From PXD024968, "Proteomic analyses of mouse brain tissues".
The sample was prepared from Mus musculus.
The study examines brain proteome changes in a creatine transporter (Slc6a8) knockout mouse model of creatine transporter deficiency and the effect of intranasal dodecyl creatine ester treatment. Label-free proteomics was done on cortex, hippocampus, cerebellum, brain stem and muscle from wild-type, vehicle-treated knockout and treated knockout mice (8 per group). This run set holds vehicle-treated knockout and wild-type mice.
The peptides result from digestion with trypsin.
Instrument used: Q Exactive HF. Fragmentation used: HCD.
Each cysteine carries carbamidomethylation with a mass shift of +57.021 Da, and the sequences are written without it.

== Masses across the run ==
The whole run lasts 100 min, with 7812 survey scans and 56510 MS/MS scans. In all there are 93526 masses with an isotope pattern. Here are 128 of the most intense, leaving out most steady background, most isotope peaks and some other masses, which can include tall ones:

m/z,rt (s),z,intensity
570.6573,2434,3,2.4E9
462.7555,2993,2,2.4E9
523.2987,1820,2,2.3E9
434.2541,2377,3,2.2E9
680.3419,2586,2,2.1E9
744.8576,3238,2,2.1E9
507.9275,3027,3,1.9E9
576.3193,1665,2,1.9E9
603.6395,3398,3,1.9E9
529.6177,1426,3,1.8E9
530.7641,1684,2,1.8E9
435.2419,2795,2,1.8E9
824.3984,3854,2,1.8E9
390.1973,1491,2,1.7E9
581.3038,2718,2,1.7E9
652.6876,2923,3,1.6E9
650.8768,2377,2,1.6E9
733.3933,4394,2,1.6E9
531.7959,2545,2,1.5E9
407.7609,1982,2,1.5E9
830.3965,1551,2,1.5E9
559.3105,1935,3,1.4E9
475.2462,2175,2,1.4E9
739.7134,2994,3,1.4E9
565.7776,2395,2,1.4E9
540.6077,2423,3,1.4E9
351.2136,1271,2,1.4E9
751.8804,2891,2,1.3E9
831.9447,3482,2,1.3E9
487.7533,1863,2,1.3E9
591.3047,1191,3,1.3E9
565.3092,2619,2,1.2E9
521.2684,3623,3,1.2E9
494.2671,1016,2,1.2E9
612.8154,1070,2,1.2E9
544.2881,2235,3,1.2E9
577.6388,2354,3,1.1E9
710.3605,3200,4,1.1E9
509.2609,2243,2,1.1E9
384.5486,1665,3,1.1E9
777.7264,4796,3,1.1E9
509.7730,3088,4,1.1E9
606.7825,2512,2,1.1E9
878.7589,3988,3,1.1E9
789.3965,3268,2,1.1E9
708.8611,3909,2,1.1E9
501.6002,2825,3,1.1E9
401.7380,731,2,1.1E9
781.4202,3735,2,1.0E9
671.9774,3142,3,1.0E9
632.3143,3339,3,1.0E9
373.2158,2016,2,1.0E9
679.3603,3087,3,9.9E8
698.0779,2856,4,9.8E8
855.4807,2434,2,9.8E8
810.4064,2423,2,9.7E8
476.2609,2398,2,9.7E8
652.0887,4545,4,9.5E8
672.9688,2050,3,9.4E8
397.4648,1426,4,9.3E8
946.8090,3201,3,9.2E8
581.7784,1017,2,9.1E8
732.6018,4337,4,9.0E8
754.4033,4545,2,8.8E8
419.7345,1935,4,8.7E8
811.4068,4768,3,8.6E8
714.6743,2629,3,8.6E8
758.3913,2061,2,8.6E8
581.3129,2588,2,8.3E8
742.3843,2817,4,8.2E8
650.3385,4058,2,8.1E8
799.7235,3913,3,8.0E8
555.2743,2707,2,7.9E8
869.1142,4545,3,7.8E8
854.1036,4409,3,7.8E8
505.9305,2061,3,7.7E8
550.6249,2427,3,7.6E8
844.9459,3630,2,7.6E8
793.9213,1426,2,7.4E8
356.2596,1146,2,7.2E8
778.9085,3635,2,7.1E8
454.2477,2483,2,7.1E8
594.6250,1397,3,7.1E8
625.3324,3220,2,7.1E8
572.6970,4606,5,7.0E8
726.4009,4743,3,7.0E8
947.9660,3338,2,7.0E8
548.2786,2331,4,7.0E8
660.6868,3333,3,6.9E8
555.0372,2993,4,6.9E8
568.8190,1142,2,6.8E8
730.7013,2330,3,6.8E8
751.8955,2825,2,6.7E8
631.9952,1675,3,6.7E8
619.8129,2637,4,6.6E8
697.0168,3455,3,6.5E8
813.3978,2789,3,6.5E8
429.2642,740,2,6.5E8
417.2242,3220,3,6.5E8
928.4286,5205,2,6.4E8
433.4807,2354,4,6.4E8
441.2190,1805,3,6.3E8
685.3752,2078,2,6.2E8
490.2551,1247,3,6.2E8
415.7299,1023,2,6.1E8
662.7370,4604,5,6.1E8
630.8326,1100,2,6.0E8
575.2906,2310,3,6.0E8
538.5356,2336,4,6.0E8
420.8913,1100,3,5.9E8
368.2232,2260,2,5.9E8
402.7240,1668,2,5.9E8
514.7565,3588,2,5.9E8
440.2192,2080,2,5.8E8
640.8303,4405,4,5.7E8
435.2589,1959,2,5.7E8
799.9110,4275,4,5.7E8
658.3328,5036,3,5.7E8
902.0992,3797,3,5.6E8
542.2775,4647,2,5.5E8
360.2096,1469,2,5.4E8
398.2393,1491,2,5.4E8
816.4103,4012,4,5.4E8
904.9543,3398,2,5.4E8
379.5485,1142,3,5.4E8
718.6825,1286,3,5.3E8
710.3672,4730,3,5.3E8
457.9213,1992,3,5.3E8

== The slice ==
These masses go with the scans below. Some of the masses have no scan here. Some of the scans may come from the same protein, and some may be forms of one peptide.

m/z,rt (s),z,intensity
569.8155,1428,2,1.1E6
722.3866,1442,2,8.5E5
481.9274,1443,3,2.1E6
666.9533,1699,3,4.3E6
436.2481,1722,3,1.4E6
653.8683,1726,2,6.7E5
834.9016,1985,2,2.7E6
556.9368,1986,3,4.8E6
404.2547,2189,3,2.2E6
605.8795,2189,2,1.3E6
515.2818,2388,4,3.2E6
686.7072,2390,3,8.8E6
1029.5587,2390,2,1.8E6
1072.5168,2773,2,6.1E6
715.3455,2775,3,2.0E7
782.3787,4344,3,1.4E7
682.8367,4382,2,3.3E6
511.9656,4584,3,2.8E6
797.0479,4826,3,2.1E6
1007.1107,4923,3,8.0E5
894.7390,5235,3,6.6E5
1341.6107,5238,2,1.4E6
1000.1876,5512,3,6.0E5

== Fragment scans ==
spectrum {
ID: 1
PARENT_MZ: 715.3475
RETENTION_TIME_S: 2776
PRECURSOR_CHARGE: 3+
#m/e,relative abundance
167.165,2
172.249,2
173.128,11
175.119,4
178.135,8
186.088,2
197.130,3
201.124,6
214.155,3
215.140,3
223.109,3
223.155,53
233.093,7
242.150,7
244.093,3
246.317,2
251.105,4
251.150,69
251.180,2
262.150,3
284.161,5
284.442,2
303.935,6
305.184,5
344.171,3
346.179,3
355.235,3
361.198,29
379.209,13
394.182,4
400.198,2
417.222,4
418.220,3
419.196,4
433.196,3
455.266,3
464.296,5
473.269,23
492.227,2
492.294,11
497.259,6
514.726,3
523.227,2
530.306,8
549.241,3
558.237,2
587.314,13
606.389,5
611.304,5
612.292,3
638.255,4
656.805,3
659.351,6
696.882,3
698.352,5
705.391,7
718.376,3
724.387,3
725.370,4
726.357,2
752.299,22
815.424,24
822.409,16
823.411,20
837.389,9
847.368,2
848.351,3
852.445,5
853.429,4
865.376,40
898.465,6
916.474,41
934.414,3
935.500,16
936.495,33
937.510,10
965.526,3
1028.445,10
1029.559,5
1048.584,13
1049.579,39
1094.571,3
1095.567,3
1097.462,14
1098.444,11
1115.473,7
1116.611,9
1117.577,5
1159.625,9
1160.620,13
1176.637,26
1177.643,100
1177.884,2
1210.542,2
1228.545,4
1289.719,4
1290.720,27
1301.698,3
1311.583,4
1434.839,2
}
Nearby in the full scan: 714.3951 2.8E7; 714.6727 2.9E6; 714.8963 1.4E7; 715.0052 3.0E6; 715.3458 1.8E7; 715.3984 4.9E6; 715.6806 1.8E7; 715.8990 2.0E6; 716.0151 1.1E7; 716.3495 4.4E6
Peaks accounted for:
ion	m/z
y3 +GTK	305.18
y5 +PA	473.27
y6 +N	587.31
y8 +VE	815.42
y9 +T	916.47
y10 +L	1029.56
y11 +S	1116.61
y13²⁺ +IY	696.88
y14²⁺ +G	725.37
b2 +NA	186.09
b4 +AH	394.18
b5 +E	523.23
b6 +D	638.26
b8 +GG	752.30
b9 +I	865.38
b9²⁺	433.20
b10 +Y	1028.45
b10²⁺	514.73
b11 +S	1115.47
b11²⁺	558.24
b12 +L	1228.55
y5-H2O	455.27
y7-H2O	698.35
y9-H2O	898.47
b9-H2O	847.37
b9-NH3	848.35
b11-H2O	1097.46
b11-NH3	1098.44
b11-H2O²⁺	549.24
b12-H2O	1210.54
b13-H2O	1311.58
b13-NH3²⁺	656.81
a9	837.39
Leading candidate: NAAHEDGGIYSLTVENPAGTK (confidence 0.99)
From: Titin (Ttn, A2ASS6)
Probably mixed in: HLQIIYEINQR (2+), giving y1 175.12, b2 251.15, b3 379.21, y3 417.22, b4 492.29, y4 530.31, y5 659.35, y6 822.41, y7 935.50, y8 1048.58, y9 1176.64, y10 1289.72

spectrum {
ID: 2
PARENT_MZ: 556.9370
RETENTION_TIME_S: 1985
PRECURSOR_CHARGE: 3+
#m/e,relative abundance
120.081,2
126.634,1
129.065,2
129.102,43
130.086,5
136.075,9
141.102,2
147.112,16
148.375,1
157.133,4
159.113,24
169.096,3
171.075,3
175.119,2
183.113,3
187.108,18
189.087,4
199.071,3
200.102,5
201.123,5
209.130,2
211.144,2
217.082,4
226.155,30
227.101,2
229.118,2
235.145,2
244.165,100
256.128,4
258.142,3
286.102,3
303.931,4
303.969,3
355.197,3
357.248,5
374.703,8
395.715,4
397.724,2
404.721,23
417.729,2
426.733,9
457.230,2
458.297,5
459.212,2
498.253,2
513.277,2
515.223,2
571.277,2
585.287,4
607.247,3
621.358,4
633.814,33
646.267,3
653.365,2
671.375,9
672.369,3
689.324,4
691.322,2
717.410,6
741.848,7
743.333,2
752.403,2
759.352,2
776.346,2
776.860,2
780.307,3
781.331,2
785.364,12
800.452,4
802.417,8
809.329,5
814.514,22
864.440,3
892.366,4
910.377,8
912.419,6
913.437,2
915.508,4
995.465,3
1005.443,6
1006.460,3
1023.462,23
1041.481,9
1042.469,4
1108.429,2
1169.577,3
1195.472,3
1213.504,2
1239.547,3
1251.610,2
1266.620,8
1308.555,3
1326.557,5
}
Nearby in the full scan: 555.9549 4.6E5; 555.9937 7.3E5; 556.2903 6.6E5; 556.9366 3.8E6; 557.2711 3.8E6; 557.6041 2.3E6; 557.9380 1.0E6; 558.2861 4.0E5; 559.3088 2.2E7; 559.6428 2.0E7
Peaks accounted for:
ion	m/z
y1 +K	147.11
y2 +P	244.17
y3 +I	357.25
y4 +T	458.30
y5 +Y	621.36
y6 +M	752.40
y7 +C	912.42
y8 +E	1041.48
y9 +K	1169.58
y9²⁺	585.29
y10 +P	1266.62
y10²⁺	633.81
y12²⁺ +SE	741.85
y13²⁺ +S	785.36
b2 +VS	187.11
b8²⁺	459.21
y1-H2O	129.10
y1-NH3	130.09
y2-H2O	226.16
y8-H2O	1023.46
y11-H2O²⁺	689.32
y13-NH3²⁺	776.86
b2-H2O	169.10
b3-H2O	256.13
a2	159.11
int. SE-CO	189.09
int. SE-H2O	199.07
int. IP	211.14
int. SE	217.08
int. EP	227.10
int. KE	258.14
int. EPK	355.20
int. PKECM	646.27
int. PKECMY	809.33
Y immonium	136.08
Leading candidate: VSSEPKECMYTIPK (confidence 0.99)
From: Titin (Ttn, A2ASS6)

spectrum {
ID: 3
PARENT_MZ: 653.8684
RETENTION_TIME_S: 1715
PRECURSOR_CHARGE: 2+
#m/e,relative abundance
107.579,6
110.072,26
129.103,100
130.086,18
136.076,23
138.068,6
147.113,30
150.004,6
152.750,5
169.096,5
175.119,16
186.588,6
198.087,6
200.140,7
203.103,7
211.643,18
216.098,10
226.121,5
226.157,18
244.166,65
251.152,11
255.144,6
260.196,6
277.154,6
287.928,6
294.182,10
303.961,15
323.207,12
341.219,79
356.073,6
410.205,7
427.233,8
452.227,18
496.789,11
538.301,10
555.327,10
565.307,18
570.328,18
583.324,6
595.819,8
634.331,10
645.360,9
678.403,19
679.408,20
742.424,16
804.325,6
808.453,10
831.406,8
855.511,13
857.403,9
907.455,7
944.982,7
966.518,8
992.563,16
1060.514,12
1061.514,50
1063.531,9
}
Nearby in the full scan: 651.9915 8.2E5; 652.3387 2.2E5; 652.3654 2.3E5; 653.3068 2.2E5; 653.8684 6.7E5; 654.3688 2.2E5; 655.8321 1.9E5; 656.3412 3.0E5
Peaks accounted for:
ion	m/z
y1 +K	147.11
y2 +P	244.17
y3 +P	341.22
y6 +SWK	742.42
y7 +L	855.51
y8 +H	992.56
y8²⁺	496.79
b2 +NT	216.10
b4 +VH	452.23
b5 +L	565.31
b8 +SWK	966.52
y1-H2O	129.10
y1-NH3	130.09
y2-H2O	226.16
y3-H2O	323.21
b2-H2O	198.09
b6-H2O	634.33
p-NH3²⁺	645.36
int. HL	251.15
H immonium	110.07
Leading candidate: NTVHLSWKPPK (confidence 0.99)
From: Titin (Ttn, A2ASS6)

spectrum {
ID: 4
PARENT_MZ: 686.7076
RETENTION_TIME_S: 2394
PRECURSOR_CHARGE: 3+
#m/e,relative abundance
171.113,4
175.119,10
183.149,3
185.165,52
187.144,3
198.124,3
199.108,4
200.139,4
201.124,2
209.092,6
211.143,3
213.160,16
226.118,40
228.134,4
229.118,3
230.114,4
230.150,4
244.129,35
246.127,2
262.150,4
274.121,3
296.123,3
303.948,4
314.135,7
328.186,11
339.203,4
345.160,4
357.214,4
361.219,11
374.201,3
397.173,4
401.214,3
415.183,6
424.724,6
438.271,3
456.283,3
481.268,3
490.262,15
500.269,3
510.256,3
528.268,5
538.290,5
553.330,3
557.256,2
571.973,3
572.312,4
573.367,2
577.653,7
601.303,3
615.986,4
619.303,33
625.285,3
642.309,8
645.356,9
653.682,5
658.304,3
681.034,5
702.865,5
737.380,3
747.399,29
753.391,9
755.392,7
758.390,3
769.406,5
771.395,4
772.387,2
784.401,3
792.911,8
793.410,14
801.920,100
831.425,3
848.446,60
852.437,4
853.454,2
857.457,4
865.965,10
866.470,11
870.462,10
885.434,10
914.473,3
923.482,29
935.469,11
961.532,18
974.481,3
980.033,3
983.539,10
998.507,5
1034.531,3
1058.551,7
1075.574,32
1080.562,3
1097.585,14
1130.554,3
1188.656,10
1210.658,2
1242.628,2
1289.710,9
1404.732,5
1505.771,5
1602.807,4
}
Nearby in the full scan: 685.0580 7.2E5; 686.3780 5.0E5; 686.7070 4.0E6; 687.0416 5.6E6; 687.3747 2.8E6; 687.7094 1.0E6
Peaks accounted for:
ion	m/z
y1 +R	175.12
y2 +S	262.15
y3 +V	361.22
y4 +E	490.26
y5 +E	619.30
y6 +K	747.40
y6²⁺	374.20
y7 +T	848.45
y7²⁺	424.72
y8 +I	961.53
y8²⁺	481.27
y9 +N	1075.57
y9²⁺	538.29
y10 +L	1188.66
y11 +T	1289.71
y11²⁺	645.36
y12 +D	1404.73
y12²⁺	702.87
y13 +T	1505.77
y13²⁺	753.39
y14²⁺ +P	801.92
y15²⁺ +K	865.97
y16²⁺ +D	923.48
y16³⁺	615.99
y17²⁺ +I	980.03
y17³⁺	653.68
b2 +VI	213.16
b3 +D	328.19
b4 +K	456.28
b5 +P	553.33
b7 +TD	769.41
b8 +T	870.46
b9 +L	983.54
b10 +N	1097.59
b11 +I	1210.66
y7-NH3	831.43
y9-NH3	1058.55
y14-H2O²⁺	792.91
y14-NH3²⁺	793.41
y15-NH3²⁺	857.46
y16-H2O²⁺	914.47
b4-H2O	438.27
b8-H2O	852.44
b10-NH3	1080.56
a2	185.17
p-NH3³⁺	681.03
int. PT-CO	171.11
int. PT	199.11
int. LN-CO	200.14
int. ID-CO	201.12
int. LN	228.13
int. ID	229.12
int. TK	230.15
int. DK	244.13
int. PTD-H2O	296.12
int. PTD	314.14
int. IDK	357.21
int. PTDT	415.18
int. PTDTL	528.27
int. PTDTLN	642.31
y15²⁺+i	866.47
Leading candidate: VIDKPTDTLNITKEEVSR (confidence 0.99)
From: Titin (Ttn, A2ASS6)
Probably mixed in: GAPIVPTESSISSK (2+), giving b3 226.12, b4 339.20, y9 935.47, y10 1034.53

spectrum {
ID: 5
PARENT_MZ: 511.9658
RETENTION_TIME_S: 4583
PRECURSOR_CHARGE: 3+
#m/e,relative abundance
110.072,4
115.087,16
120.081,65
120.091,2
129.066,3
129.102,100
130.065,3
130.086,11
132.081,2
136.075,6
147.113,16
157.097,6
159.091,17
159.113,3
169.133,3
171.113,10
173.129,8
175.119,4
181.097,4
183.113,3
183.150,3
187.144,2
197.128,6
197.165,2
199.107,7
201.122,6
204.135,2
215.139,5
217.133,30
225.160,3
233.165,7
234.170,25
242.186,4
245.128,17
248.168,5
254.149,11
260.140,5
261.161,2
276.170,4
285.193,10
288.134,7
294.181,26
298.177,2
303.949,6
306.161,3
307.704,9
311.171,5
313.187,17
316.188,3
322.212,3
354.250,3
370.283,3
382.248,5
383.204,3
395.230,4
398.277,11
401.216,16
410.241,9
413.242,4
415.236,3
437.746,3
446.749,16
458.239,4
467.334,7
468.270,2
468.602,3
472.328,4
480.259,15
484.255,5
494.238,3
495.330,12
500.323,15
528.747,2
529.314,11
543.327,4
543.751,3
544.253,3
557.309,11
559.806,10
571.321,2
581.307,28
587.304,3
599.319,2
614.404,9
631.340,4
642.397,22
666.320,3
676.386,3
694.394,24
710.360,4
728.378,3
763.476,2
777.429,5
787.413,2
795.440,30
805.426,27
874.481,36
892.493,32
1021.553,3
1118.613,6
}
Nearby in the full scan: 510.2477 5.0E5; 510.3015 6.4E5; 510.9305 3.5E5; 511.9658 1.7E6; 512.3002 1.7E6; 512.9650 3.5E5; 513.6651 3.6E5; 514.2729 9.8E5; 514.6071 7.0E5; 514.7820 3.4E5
Peaks accounted for:
ion	m/z
y1 +K	147.11
y2 +F	294.18
y3 +W	480.26
y4 +T	581.31
y5 +L	694.39
y6 +T	795.44
y7 +P	892.49
y7²⁺	446.75
b2 +IK	242.19
b4 +GV	398.28
b5 +P	495.33
b5²⁺	248.17
b6 +F	642.40
y1-H2O	129.10
y1-NH3	130.09
y2-H2O	276.17
y5-H2O	676.39
y6-H2O	777.43
y7-H2O	874.48
y7-H2O²⁺	437.75
y8-H2O	1021.55
y9-H2O	1118.61
y9-H2O²⁺	559.81
b2-NH3	225.16
b6-NH3²⁺	313.19
a4	370.28
a5	467.33
a6	614.40
int. GV	157.10
int. VP-CO	169.13
int. PT-CO	171.11
int. PT-H2O	181.10
int. TL-CO	187.14
int. VP	197.13
int. PT	199.11
int. TL	215.14
int. PF-CO	217.13
int. PF	245.13
int. GVP	254.15
int. TW-CO	260.14
int. KGV	285.19
int. TW	288.13
int. TLT-H2O	298.18
int. TLT	316.19
int. LTW	401.22
int. PTLT	413.24
int. PTLTW	599.32
F immonium	120.08
W immonium	159.09
Leading candidate: IKGVPFPTLTWFK (confidence 0.99)
From: Titin (Ttn, A2ASS6)

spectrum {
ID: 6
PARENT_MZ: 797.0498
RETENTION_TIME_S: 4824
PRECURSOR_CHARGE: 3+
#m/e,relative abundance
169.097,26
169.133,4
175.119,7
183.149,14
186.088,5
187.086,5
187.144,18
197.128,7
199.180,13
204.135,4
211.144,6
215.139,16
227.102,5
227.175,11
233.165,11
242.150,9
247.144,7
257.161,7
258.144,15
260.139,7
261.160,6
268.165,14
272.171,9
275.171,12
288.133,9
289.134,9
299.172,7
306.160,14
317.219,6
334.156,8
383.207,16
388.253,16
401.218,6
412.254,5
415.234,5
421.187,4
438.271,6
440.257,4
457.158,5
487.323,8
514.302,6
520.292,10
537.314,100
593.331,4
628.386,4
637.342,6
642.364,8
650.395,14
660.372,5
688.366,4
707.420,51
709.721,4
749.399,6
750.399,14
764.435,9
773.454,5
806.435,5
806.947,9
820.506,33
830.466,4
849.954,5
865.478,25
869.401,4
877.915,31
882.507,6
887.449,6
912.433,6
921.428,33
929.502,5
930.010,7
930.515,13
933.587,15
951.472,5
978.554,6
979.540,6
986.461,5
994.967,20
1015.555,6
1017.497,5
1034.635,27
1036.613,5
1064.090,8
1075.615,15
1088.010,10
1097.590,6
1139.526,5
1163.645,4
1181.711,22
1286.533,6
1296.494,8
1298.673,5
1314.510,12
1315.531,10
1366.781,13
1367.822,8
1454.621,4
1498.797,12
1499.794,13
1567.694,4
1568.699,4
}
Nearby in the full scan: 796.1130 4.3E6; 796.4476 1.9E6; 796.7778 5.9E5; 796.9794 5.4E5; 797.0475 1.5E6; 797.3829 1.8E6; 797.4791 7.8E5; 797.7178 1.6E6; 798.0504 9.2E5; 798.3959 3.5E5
Peaks accounted for:
ion	m/z
y2 +QK	275.17
y3 +I	388.25
y4 +V	487.32
y5 +Y	650.40
y6 +N	764.44
y7 +T	865.48
y8 +I	978.55
y9 +P	1075.62
y16²⁺	877.92
y17²⁺ +S	921.43
y18²⁺ +F	994.97
y19²⁺ +W	1088.01
b2 +LT	215.14
b3 +W	401.22
b12	1314.51
y2-H2O	257.16
y2-NH3	258.14
y16-NH3²⁺	869.40
y17-H2O²⁺	912.43
y18-NH3²⁺	986.46
b2-H2O	197.13
b3-H2O	383.21
a2	187.14
a12	1286.53
int. WFS	421.19
int. PITNYV	688.37
Leading candidate: LTWFSPEDDGGSPITNYVIQK with a sodium ion in place of a proton (+21.982 Da) (unlocalised) (confidence 0.90)
From: Titin (Ttn, A2ASS6)

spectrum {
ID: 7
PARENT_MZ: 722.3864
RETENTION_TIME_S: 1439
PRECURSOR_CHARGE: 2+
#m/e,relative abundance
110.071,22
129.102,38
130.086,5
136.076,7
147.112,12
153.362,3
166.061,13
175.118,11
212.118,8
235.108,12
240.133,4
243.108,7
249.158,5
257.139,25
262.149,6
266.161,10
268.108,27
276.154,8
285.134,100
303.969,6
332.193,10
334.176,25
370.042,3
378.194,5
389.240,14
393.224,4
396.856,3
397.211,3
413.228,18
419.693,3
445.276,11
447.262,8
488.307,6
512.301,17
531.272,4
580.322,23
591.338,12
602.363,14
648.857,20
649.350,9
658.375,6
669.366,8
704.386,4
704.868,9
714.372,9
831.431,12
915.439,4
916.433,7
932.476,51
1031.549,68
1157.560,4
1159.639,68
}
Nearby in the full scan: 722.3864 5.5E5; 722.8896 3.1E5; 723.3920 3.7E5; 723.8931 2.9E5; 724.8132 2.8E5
Peaks accounted for:
ion	m/z
y1 +R	175.12
y2 +S	262.15
y5 +NLL	602.36
y7 +ND	831.43
y8 +T	932.48
y9 +V	1031.55
y10 +K	1159.64
y10²⁺	580.32
y11²⁺ +H	648.86
b2 +FH	285.13
b3 +K	413.23
b4 +V	512.30
y8-NH3	915.44
a2	257.14
int. HK	266.16
H immonium	110.07
Leading candidate: FHKVTNDNLLSR (confidence 0.99)
From: Titin (Ttn, A2ASS6)

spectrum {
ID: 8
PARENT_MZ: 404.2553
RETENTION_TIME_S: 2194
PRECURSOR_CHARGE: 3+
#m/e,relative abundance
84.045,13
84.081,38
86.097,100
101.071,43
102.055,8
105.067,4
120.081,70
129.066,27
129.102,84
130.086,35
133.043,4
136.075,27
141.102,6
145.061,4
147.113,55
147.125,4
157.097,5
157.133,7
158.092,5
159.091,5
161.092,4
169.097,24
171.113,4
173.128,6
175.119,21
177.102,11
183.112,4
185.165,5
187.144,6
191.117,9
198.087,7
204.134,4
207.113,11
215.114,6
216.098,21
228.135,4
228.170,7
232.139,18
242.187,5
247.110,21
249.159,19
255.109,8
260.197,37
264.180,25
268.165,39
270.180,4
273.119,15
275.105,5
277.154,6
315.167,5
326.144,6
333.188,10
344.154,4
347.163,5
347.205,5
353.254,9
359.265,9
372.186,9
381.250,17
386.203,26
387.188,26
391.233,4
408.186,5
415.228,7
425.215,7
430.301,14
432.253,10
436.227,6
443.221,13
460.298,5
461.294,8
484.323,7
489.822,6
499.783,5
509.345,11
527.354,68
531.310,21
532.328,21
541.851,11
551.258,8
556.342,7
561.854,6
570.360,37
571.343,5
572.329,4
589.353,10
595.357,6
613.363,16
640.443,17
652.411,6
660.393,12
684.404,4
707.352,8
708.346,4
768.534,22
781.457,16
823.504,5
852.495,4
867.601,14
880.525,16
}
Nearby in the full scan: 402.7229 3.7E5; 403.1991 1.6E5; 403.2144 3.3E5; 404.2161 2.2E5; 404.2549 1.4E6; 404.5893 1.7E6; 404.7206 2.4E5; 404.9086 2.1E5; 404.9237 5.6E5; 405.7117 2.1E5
Peaks accounted for:
ion	m/z
y1 +K	147.11
y2 +I	260.20
y3 +V	359.27
y4 +A	430.30
y5 +P	527.35
y5²⁺	264.18
y6 +I	640.44
y7 +K	768.53
y8 +V	867.60
y10²⁺ +SQ	541.85
y11²⁺ +G	570.36
b2 +AG	129.07
b3 +S	216.10
b4 +Q	344.15
b5 +V	443.22
b7 +KI	684.40
b8 +P	781.46
b8²⁺	391.23
b9 +A	852.50
y1-H2O	129.10
y1-NH3	130.09
y2-H2O	242.19
y9-NH3²⁺	489.82
b3-H2O	198.09
b4-H2O	326.14
b5-H2O	425.22
a2	101.07
a5	415.23
int. PA-CO	141.10
int. GS	145.06
int. PA	169.10
int. AV	171.11
int. QV	228.14
int. VK	228.17
int. GSQ-H2O	255.11
int. PAV	268.17
int. GSQ	273.12
int. SQV	315.17
int. GSQV	372.19
int. IPAV	381.25
Q-NH3 immonium	84.05
K-NH3 immonium	84.08
L/I immonium	86.10
Leading candidate: AGSQVKIPAVIK (confidence 0.99)
From: Titin (Ttn, A2ASS6)

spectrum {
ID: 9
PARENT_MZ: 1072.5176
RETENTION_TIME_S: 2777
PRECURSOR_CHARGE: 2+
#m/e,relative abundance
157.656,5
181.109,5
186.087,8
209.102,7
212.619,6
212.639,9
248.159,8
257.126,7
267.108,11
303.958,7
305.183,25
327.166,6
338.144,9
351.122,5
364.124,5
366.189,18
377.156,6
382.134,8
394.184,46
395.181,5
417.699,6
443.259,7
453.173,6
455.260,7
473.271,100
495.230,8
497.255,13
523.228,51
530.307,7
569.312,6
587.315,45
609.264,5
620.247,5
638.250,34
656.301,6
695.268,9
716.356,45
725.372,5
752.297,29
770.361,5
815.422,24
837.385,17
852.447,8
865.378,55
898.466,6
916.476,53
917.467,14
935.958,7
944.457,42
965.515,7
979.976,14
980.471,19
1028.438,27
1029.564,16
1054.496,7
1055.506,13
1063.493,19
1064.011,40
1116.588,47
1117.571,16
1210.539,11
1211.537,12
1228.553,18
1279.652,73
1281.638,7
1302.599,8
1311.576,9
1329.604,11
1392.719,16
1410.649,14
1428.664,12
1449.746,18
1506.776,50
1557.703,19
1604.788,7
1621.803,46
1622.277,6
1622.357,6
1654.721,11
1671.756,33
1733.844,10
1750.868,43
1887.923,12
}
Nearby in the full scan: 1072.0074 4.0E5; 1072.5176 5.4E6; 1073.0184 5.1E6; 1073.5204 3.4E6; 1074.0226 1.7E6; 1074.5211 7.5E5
Same neutral mass as scan 1, at another charge and at about the same time. Recurring here: scan 1's y3, y5, y6, y8, y9, y10, y11 and y14²⁺.
Peaks accounted for:
ion	m/z
y2 +TK	248.16
y3 +G	305.18
y5 +PA	473.27
y6 +N	587.32
y7 +E	716.36
y8 +V	815.42
y9 +T	916.48
y10 +L	1029.56
y11 +S	1116.59
y12 +Y	1279.65
y13 +I	1392.72
y14 +G	1449.75
y14²⁺	725.37
y15 +G	1506.78
y16 +D	1621.80
y17 +E	1750.87
y18 +H	1887.92
y18²⁺	944.46
y19²⁺ +A	979.98
b2 +NA	186.09
b3 +A	257.13
b4 +H	394.18
b5 +E	523.23
b6 +D	638.25
b7 +G	695.27
b8 +G	752.30
b9 +I	865.38
b10 +Y	1028.44
b12 +SL	1228.55
b13 +T	1329.60
b14 +V	1428.66
b15 +E	1557.70
b16 +N	1671.76
y5-H2O	455.26
y6-H2O	569.31
y9-H2O	898.47
y16-NH3	1604.79
y17-NH3	1733.84
y18-NH3²⁺	935.96
b4-NH3	377.16
b6-H2O	620.25
b12-H2O	1210.54
b12-NH3	1211.54
b13-H2O	1311.58
b13-H2O²⁺	656.30
b14-H2O	1410.65
b15-H2O²⁺	770.36
b16-NH3	1654.72
a4	366.19
a5	495.23
a9	837.39
p-H2O²⁺	1063.49
p-NH3²⁺	1064.01
int. AH-CO	181.11
int. AH	209.10
int. HE	267.11
int. PAGT	327.17
int. AHE	338.14
int. HED-H2O	364.12
int. HED	382.13
int. AHED	453.17
y19²⁺+i	980.47
Leading candidate: NAAHEDGGIYSLTVENPAGTK (confidence 0.99)
From: Titin (Ttn, A2ASS6)

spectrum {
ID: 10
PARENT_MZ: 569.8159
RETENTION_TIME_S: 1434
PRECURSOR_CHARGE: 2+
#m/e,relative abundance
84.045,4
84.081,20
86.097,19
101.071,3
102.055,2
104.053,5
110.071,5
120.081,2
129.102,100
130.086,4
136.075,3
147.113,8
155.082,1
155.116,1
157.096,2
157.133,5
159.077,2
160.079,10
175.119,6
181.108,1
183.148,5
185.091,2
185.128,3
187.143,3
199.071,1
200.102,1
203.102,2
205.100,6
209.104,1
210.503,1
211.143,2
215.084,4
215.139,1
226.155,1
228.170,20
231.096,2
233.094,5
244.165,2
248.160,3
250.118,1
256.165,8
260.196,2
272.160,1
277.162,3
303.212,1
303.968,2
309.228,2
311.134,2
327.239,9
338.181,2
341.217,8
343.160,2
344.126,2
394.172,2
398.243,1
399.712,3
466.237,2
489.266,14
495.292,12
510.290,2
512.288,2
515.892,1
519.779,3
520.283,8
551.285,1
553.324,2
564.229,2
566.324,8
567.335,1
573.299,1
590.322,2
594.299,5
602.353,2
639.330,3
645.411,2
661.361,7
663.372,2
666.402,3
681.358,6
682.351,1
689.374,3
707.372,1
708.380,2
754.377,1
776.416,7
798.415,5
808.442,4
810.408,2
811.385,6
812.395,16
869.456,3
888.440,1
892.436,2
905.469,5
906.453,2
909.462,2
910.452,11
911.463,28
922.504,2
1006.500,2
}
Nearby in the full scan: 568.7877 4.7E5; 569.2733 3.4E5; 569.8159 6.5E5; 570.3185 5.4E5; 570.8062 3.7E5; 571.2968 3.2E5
Peaks accounted for:
ion	m/z
y1 +K	147.11
y2 +P	244.17
y3 +P	341.22
y4 +G	398.24
y5 +P	495.29
y6 +A	566.32
y7 +D	681.36
y8 +M	812.40
y9 +V	911.46
y10²⁺ +K	520.28
b2 +VK	228.17
b3 +V	327.24
b8	798.42
b8²⁺	399.71
y1-H2O	129.10
y1-NH3	130.09
y2-H2O	226.16
b2-NH3	211.14
b3-H2O	309.23
K-NH3 immonium	84.08
M immonium	104.05
Leading candidate: VKVMDAPGPPK (confidence 0.99)
From: Titin (Ttn, A2ASS6)

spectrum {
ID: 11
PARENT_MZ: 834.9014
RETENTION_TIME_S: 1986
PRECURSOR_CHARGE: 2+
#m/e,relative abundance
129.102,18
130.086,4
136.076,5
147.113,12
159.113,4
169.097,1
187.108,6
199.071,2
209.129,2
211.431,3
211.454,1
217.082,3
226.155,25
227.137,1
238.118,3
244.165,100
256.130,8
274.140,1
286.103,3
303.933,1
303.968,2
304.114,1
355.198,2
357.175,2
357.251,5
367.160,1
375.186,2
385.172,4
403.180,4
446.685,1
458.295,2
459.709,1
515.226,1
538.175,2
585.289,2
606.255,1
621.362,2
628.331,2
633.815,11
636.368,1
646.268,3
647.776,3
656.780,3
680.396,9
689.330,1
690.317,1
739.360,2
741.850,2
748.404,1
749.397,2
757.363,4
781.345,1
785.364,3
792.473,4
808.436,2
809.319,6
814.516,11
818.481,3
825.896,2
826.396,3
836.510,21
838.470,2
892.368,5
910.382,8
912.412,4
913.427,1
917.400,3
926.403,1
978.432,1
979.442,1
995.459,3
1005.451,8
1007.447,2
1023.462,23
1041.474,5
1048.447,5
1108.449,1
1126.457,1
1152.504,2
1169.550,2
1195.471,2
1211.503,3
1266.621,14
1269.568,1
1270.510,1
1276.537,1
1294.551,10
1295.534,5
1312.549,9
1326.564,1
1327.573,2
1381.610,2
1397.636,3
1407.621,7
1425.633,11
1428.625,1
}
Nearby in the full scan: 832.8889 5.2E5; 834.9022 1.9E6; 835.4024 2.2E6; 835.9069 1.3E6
The same neutral mass as scan 2, at another charge and at about the same time. Shared peaks include scan 2's y4, y5, y8, y9²⁺, y10, y10²⁺, y12²⁺ and y13²⁺.
Peaks accounted for:
ion	m/z
y1 +K	147.11
y2 +P	244.17
y3 +I	357.25
y4 +T	458.30
y5 +Y	621.36
y8 +ECM	1041.47
y9 +K	1169.55
y9²⁺	585.29
y10 +P	1266.62
y10²⁺	633.82
y12²⁺ +SE	741.85
y13²⁺ +S	785.36
b2 +VS	187.11
b3 +S	274.14
b4 +E	403.18
b6 +PK	628.33
b7 +E	757.36
b8 +C	917.40
b9 +M	1048.45
b10 +Y	1211.50
b10²⁺	606.26
b11 +T	1312.55
b11²⁺	656.78
b12 +I	1425.63
y1-H2O	129.10
y1-NH3	130.09
y2-H2O	226.16
y2-NH3	227.14
y8-H2O	1023.46
y11-H2O²⁺	689.33
b2-H2O	169.10
b3-H2O	256.13
b4-H2O	385.17
b7-H2O	739.36
b11-H2O	1294.55
b11-NH3	1295.53
b11-H2O²⁺	647.78
b12-H2O	1407.62
a2	159.11
a4	375.19
a12	1397.64
p-H2O²⁺	825.90
p-NH3²⁺	826.40
int. SE-H2O	199.07
int. SE	217.08
int. SSE-H2O	286.10
int. SSE	304.11
int. EPK	355.20
int. PKEC	515.23
int. PKECM	646.27
Y immonium	136.08
Leading candidate: VSSEPKECMYTIPK (confidence 0.99)
From: Titin (Ttn, A2ASS6)

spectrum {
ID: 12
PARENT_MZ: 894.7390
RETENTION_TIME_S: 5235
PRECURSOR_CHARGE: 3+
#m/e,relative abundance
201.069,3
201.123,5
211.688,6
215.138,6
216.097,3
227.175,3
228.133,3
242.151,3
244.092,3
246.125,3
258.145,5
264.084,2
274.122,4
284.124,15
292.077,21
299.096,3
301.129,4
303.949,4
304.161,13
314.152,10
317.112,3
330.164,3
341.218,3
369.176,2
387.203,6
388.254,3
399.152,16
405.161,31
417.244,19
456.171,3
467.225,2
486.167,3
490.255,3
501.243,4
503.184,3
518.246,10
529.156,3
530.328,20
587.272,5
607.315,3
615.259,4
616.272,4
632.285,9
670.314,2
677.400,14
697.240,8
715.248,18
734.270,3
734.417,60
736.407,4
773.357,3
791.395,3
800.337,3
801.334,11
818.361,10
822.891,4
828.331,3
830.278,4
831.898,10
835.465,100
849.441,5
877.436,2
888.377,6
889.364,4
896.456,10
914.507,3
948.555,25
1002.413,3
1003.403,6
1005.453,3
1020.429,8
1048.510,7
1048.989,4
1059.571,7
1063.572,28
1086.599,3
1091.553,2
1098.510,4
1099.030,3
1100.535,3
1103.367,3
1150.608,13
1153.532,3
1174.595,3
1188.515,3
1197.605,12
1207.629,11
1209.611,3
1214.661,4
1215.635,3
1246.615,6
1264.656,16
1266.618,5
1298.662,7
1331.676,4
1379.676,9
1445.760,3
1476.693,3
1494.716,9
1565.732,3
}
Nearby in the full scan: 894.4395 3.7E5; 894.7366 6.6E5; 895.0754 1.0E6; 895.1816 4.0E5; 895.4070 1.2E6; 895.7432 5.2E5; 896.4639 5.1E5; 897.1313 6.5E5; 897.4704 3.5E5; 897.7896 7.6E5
Peaks accounted for:
ion	m/z
y2 +ER	304.16
y3 +I	417.24
y4 +I	530.33
y5 +F	677.40
y6 +G	734.42
y7 +T	835.47
y8 +I	948.56
y9 +D	1063.57
y10 +S	1150.61
y11 +G	1207.63
y12 +G	1264.66
y13 +D	1379.68
y14 +D	1494.72
y15 +A	1565.73
y16²⁺ +P	831.90
b2 +MC	292.08
b3 +L	405.16
b4 +L	518.25
b5 +N	632.29
b6 +W	818.36
b8 +SD	1020.43
b10 +PA	1188.52
y14-H2O	1476.69
y16-H2O²⁺	822.89
b5-NH3	615.26
b6-NH3	801.33
b7-NH3	888.38
b8-H2O	1002.41
b8-NH3	1003.40
a2	264.08
int. IT	215.14
int. LL	227.18
int. LN	228.13
int. CL-CO	246.13
int. CL	274.12
int. DPA	284.12
int. NW	301.13
int. DIT	330.16
int. LLN	341.22
int. CLL	387.20
int. DPAD	399.15
int. PADDG	456.17
int. LNWS	501.24
int. NWSD	503.18
Leading candidate: MCLLNWSDPADDGGSDITGFIIER (confidence 0.90)
From: Titin (Ttn, A2ASS6)

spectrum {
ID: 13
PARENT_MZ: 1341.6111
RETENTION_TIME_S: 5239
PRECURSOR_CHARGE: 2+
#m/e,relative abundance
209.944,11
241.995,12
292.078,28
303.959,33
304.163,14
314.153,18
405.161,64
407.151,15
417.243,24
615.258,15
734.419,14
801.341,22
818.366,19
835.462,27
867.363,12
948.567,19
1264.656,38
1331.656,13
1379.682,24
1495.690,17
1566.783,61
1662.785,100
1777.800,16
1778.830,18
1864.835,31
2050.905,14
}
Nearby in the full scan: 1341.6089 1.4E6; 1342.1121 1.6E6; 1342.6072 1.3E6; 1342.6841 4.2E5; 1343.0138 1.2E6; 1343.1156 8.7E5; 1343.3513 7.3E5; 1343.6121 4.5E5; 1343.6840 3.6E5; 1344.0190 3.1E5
Same neutral mass as scan 12, in a different charge state and at about the same time. Recurring here: scan 12's b6, y2, y3, y6, y7, y8, y12 and y13.
Peaks accounted for:
ion	m/z
y2 +ER	304.16
y3 +I	417.24
y6 +GFI	734.42
y7 +T	835.46
y8 +I	948.57
y12	1264.66
y13 +D	1379.68
y16 +PAD	1662.79
y17 +D	1777.80
y18 +S	1864.84
y19 +W	2050.91
b2 +MC	292.08
b3 +L	405.16
b6 +LNW	818.37
b5-NH3	615.26
b6-NH3	801.34
Leading candidate: MCLLNWSDPADDGGSDITGFIIER (confidence 0.99)
From: Titin (Ttn, A2ASS6)

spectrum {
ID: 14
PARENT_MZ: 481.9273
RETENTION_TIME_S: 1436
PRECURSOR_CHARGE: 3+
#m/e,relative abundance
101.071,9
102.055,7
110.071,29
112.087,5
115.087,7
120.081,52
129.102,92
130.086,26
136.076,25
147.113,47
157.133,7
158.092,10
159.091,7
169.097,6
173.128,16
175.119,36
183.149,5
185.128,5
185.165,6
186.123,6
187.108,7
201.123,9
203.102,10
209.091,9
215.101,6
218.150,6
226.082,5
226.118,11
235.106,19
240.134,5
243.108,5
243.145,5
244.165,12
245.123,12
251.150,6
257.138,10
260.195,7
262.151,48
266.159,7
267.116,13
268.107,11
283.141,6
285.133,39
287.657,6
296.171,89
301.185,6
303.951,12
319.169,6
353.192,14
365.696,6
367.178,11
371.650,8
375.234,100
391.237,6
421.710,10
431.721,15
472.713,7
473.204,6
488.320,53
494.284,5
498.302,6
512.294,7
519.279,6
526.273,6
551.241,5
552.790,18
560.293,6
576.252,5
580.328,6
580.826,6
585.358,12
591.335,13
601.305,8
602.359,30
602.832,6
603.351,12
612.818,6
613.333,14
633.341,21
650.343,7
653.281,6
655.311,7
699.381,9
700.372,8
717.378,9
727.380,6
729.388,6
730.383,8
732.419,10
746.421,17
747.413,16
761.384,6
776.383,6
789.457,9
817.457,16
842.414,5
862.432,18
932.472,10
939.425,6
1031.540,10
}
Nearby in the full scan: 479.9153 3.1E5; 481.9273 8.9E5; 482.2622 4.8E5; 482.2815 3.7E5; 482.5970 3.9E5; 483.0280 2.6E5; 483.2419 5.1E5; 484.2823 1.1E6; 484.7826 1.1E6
Same neutral mass as scan 7, at another charge and at about the same time. The peaks in common include scan 7's b2, b4, y1, y2, y5, y8, y9 and y10²⁺.
Peaks accounted for:
ion	m/z
y1 +R	175.12
y2 +S	262.15
y3 +L	375.23
y4 +L	488.32
y5 +N	602.36
y6 +D	717.38
y8 +TN	932.47
y9 +V	1031.54
y10²⁺ +K	580.33
b2 +FH	285.13
b4 +KV	512.29
b6 +TN	727.38
b7 +D	842.41
b7²⁺	421.71
y1-NH3	158.09
y2-NH3	245.12
y6-H2O	699.38
y6-NH3	700.37
b4-H2O	494.28
b8-NH3	939.43
b9-H2O²⁺	526.27
a2	257.14
H immonium	110.07
R-NH3 immonium	112.09
F immonium	120.08
y10²⁺+i	580.83
Leading candidate: FHKVTNDNLLSR (confidence 0.99)
From: Titin (Ttn, A2ASS6)

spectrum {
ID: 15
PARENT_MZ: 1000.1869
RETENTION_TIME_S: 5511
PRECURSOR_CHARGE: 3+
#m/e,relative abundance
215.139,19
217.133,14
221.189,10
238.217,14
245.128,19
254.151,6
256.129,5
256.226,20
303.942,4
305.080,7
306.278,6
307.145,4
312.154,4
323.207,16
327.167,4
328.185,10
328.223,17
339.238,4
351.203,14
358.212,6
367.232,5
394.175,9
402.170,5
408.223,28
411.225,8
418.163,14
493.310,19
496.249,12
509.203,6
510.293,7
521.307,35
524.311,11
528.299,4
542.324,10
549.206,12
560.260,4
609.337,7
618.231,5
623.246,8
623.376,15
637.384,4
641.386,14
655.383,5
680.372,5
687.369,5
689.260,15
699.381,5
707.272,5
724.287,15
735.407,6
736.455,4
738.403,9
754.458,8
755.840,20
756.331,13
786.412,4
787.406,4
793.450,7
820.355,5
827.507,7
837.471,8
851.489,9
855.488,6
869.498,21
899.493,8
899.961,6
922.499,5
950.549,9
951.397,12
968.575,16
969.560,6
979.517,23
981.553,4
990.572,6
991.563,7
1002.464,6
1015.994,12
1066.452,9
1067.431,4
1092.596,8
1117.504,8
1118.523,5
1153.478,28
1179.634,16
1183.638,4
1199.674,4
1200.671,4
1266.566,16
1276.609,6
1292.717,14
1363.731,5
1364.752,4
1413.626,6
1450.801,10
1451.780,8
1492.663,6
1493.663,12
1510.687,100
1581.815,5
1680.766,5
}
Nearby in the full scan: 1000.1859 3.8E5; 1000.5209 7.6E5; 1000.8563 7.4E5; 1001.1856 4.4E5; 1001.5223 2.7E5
Peaks accounted for:
ion	m/z
y2 +CK	307.15
y3 +S	394.18
y4 +D	509.20
y5 +N	623.25
y6 +T	724.29
y9 +DNL	1066.45
y10 +S	1153.48
y11 +L	1266.57
y12 +F	1413.63
y13 +P	1510.69
y13²⁺	755.84
y15 +GI	1680.77
y19²⁺	1015.99
b2 +TI	215.14
b3 +I	328.22
b5 +VD	542.32
b6 +V	641.39
b8 +LD	869.50
b9 +V	968.58
y6-NH3	707.27
y7-NH3	820.36
y13-H2O	1492.66
y13-NH3	1493.66
b5-H2O	524.31
b6-H2O	623.38
b7-H2O	736.46
b8-H2O	851.49
b9-H2O	950.55
int. PF-CO	217.13
int. PF	245.13
int. VPG	254.15
int. DVP	312.15
int. IVD	328.19
int. VPGP	351.20
int. IPF	358.21
int. PVGI	367.23
int. PGPVG	408.22
int. PGPVGI	521.31
Leading candidate: TIIVDVLDVPGPVGIPFLSDNLTNDSCK (confidence 0.99)
From: Titin (Ttn, A2ASS6)

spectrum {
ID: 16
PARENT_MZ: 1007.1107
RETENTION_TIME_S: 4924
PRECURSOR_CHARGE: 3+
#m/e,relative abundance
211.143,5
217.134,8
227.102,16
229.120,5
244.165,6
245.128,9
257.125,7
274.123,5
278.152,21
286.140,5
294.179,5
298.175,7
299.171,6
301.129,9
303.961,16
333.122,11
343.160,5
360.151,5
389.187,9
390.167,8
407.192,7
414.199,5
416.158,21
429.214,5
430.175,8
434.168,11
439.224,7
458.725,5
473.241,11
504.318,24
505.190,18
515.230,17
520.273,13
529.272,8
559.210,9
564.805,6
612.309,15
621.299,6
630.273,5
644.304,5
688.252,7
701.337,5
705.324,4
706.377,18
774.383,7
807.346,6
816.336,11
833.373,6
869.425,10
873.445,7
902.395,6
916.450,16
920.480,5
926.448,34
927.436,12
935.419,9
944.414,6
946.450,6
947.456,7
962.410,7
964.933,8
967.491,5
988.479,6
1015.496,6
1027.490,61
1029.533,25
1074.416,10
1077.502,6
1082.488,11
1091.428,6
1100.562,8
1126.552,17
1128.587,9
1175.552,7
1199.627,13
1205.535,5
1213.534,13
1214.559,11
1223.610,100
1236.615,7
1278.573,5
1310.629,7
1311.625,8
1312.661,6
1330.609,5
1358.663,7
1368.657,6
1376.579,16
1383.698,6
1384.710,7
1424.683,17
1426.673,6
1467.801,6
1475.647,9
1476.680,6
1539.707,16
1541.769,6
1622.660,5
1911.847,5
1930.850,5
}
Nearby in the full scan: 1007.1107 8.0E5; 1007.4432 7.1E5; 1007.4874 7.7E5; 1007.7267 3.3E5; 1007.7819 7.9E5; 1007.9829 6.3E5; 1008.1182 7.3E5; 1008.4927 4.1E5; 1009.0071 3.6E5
Peaks accounted for:
ion	m/z
y2 +MK	278.15
y3 +E	407.19
y4 +L	520.27
y6 +YW	869.43
y7 +G	926.45
y8 +T	1027.49
y9 +V	1126.55
y10 +P	1223.61
y10²⁺	612.31
y11 +S	1310.63
y13 +GG	1424.68
y14 +D	1539.71
y17²⁺ +PEY	964.93
b3 +NSM	333.12
b4 +T	434.17
b7 +VNW	833.37
b8 +E	962.41
b9 +E	1091.43
y3-H2O	389.19
y3-NH3	390.17
y17-NH3	1911.85
b4-H2O	416.16
b5-H2O	515.23
b7-NH3	816.34
b9-NH3	1074.42
int. EP	227.10
int. PVT	298.18
int. NW	301.13
int. WLE	429.21
int. PEYD	505.19
int. NWEE	559.21
y11+i	1311.63
Leading candidate: NSMTVNWEEPEYDGGSPVTGYWLEMK (confidence 0.99)
From: Titin (Ttn, A2ASS6)

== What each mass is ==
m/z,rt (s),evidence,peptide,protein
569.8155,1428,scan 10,VKVMDAPGPPK,Ttn
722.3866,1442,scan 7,FHKVTNDNLLSR,Ttn
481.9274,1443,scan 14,FHKVTNDNLLSR,Ttn
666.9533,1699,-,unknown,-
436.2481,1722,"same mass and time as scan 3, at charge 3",NTVHLSWKPPK,Ttn
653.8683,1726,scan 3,NTVHLSWKPPK,Ttn
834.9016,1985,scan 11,VSSEPKECMYTIPK,Ttn
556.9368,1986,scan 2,VSSEPKECMYTIPK,Ttn
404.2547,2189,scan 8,AGSQVKIPAVIK,Ttn
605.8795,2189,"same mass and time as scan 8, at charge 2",AGSQVKIPAVIK,Ttn
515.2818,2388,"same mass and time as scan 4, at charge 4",VIDKPTDTLNITKEEVSR,Ttn
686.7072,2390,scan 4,VIDKPTDTLNITKEEVSR,Ttn
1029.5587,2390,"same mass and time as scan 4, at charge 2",VIDKPTDTLNITKEEVSR,Ttn
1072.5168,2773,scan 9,NAAHEDGGIYSLTVENPAGTK,Ttn
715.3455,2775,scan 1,NAAHEDGGIYSLTVENPAGTK,Ttn
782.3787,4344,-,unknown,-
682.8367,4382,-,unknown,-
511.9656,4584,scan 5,IKGVPFPTLTWFK,Ttn
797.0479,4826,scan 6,"LTWFSPEDDGGSPITNYVIQK plus a sodium ion in place of a proton (+21.982 Da), site not determined",Ttn
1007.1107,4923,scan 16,NSMTVNWEEPEYDGGSPVTGYWLEMK,Ttn
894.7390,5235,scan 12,MCLLNWSDPADDGGSDITGFIIER,Ttn
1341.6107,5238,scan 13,MCLLNWSDPADDGGSDITGFIIER,Ttn
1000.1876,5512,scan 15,TIIVDVLDVPGPVGIPFLSDNLTNDSCK,Ttn

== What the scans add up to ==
- Scans 1, 2, 3, 4, 5, 6, 7, 8, 9, 10, 11, 12, 13, 14, 15 and 16: 12 peptides of Titin (Ttn, A2ASS6). These scans cover residues 17001-17024, 17227-17244, 17613-17624, 17695-17705, 17815-17825, 17929-17941, 18056-18069, 18120-18145, 18396-18444, 18552-18563 and 19067-19087 of its 35213 residues.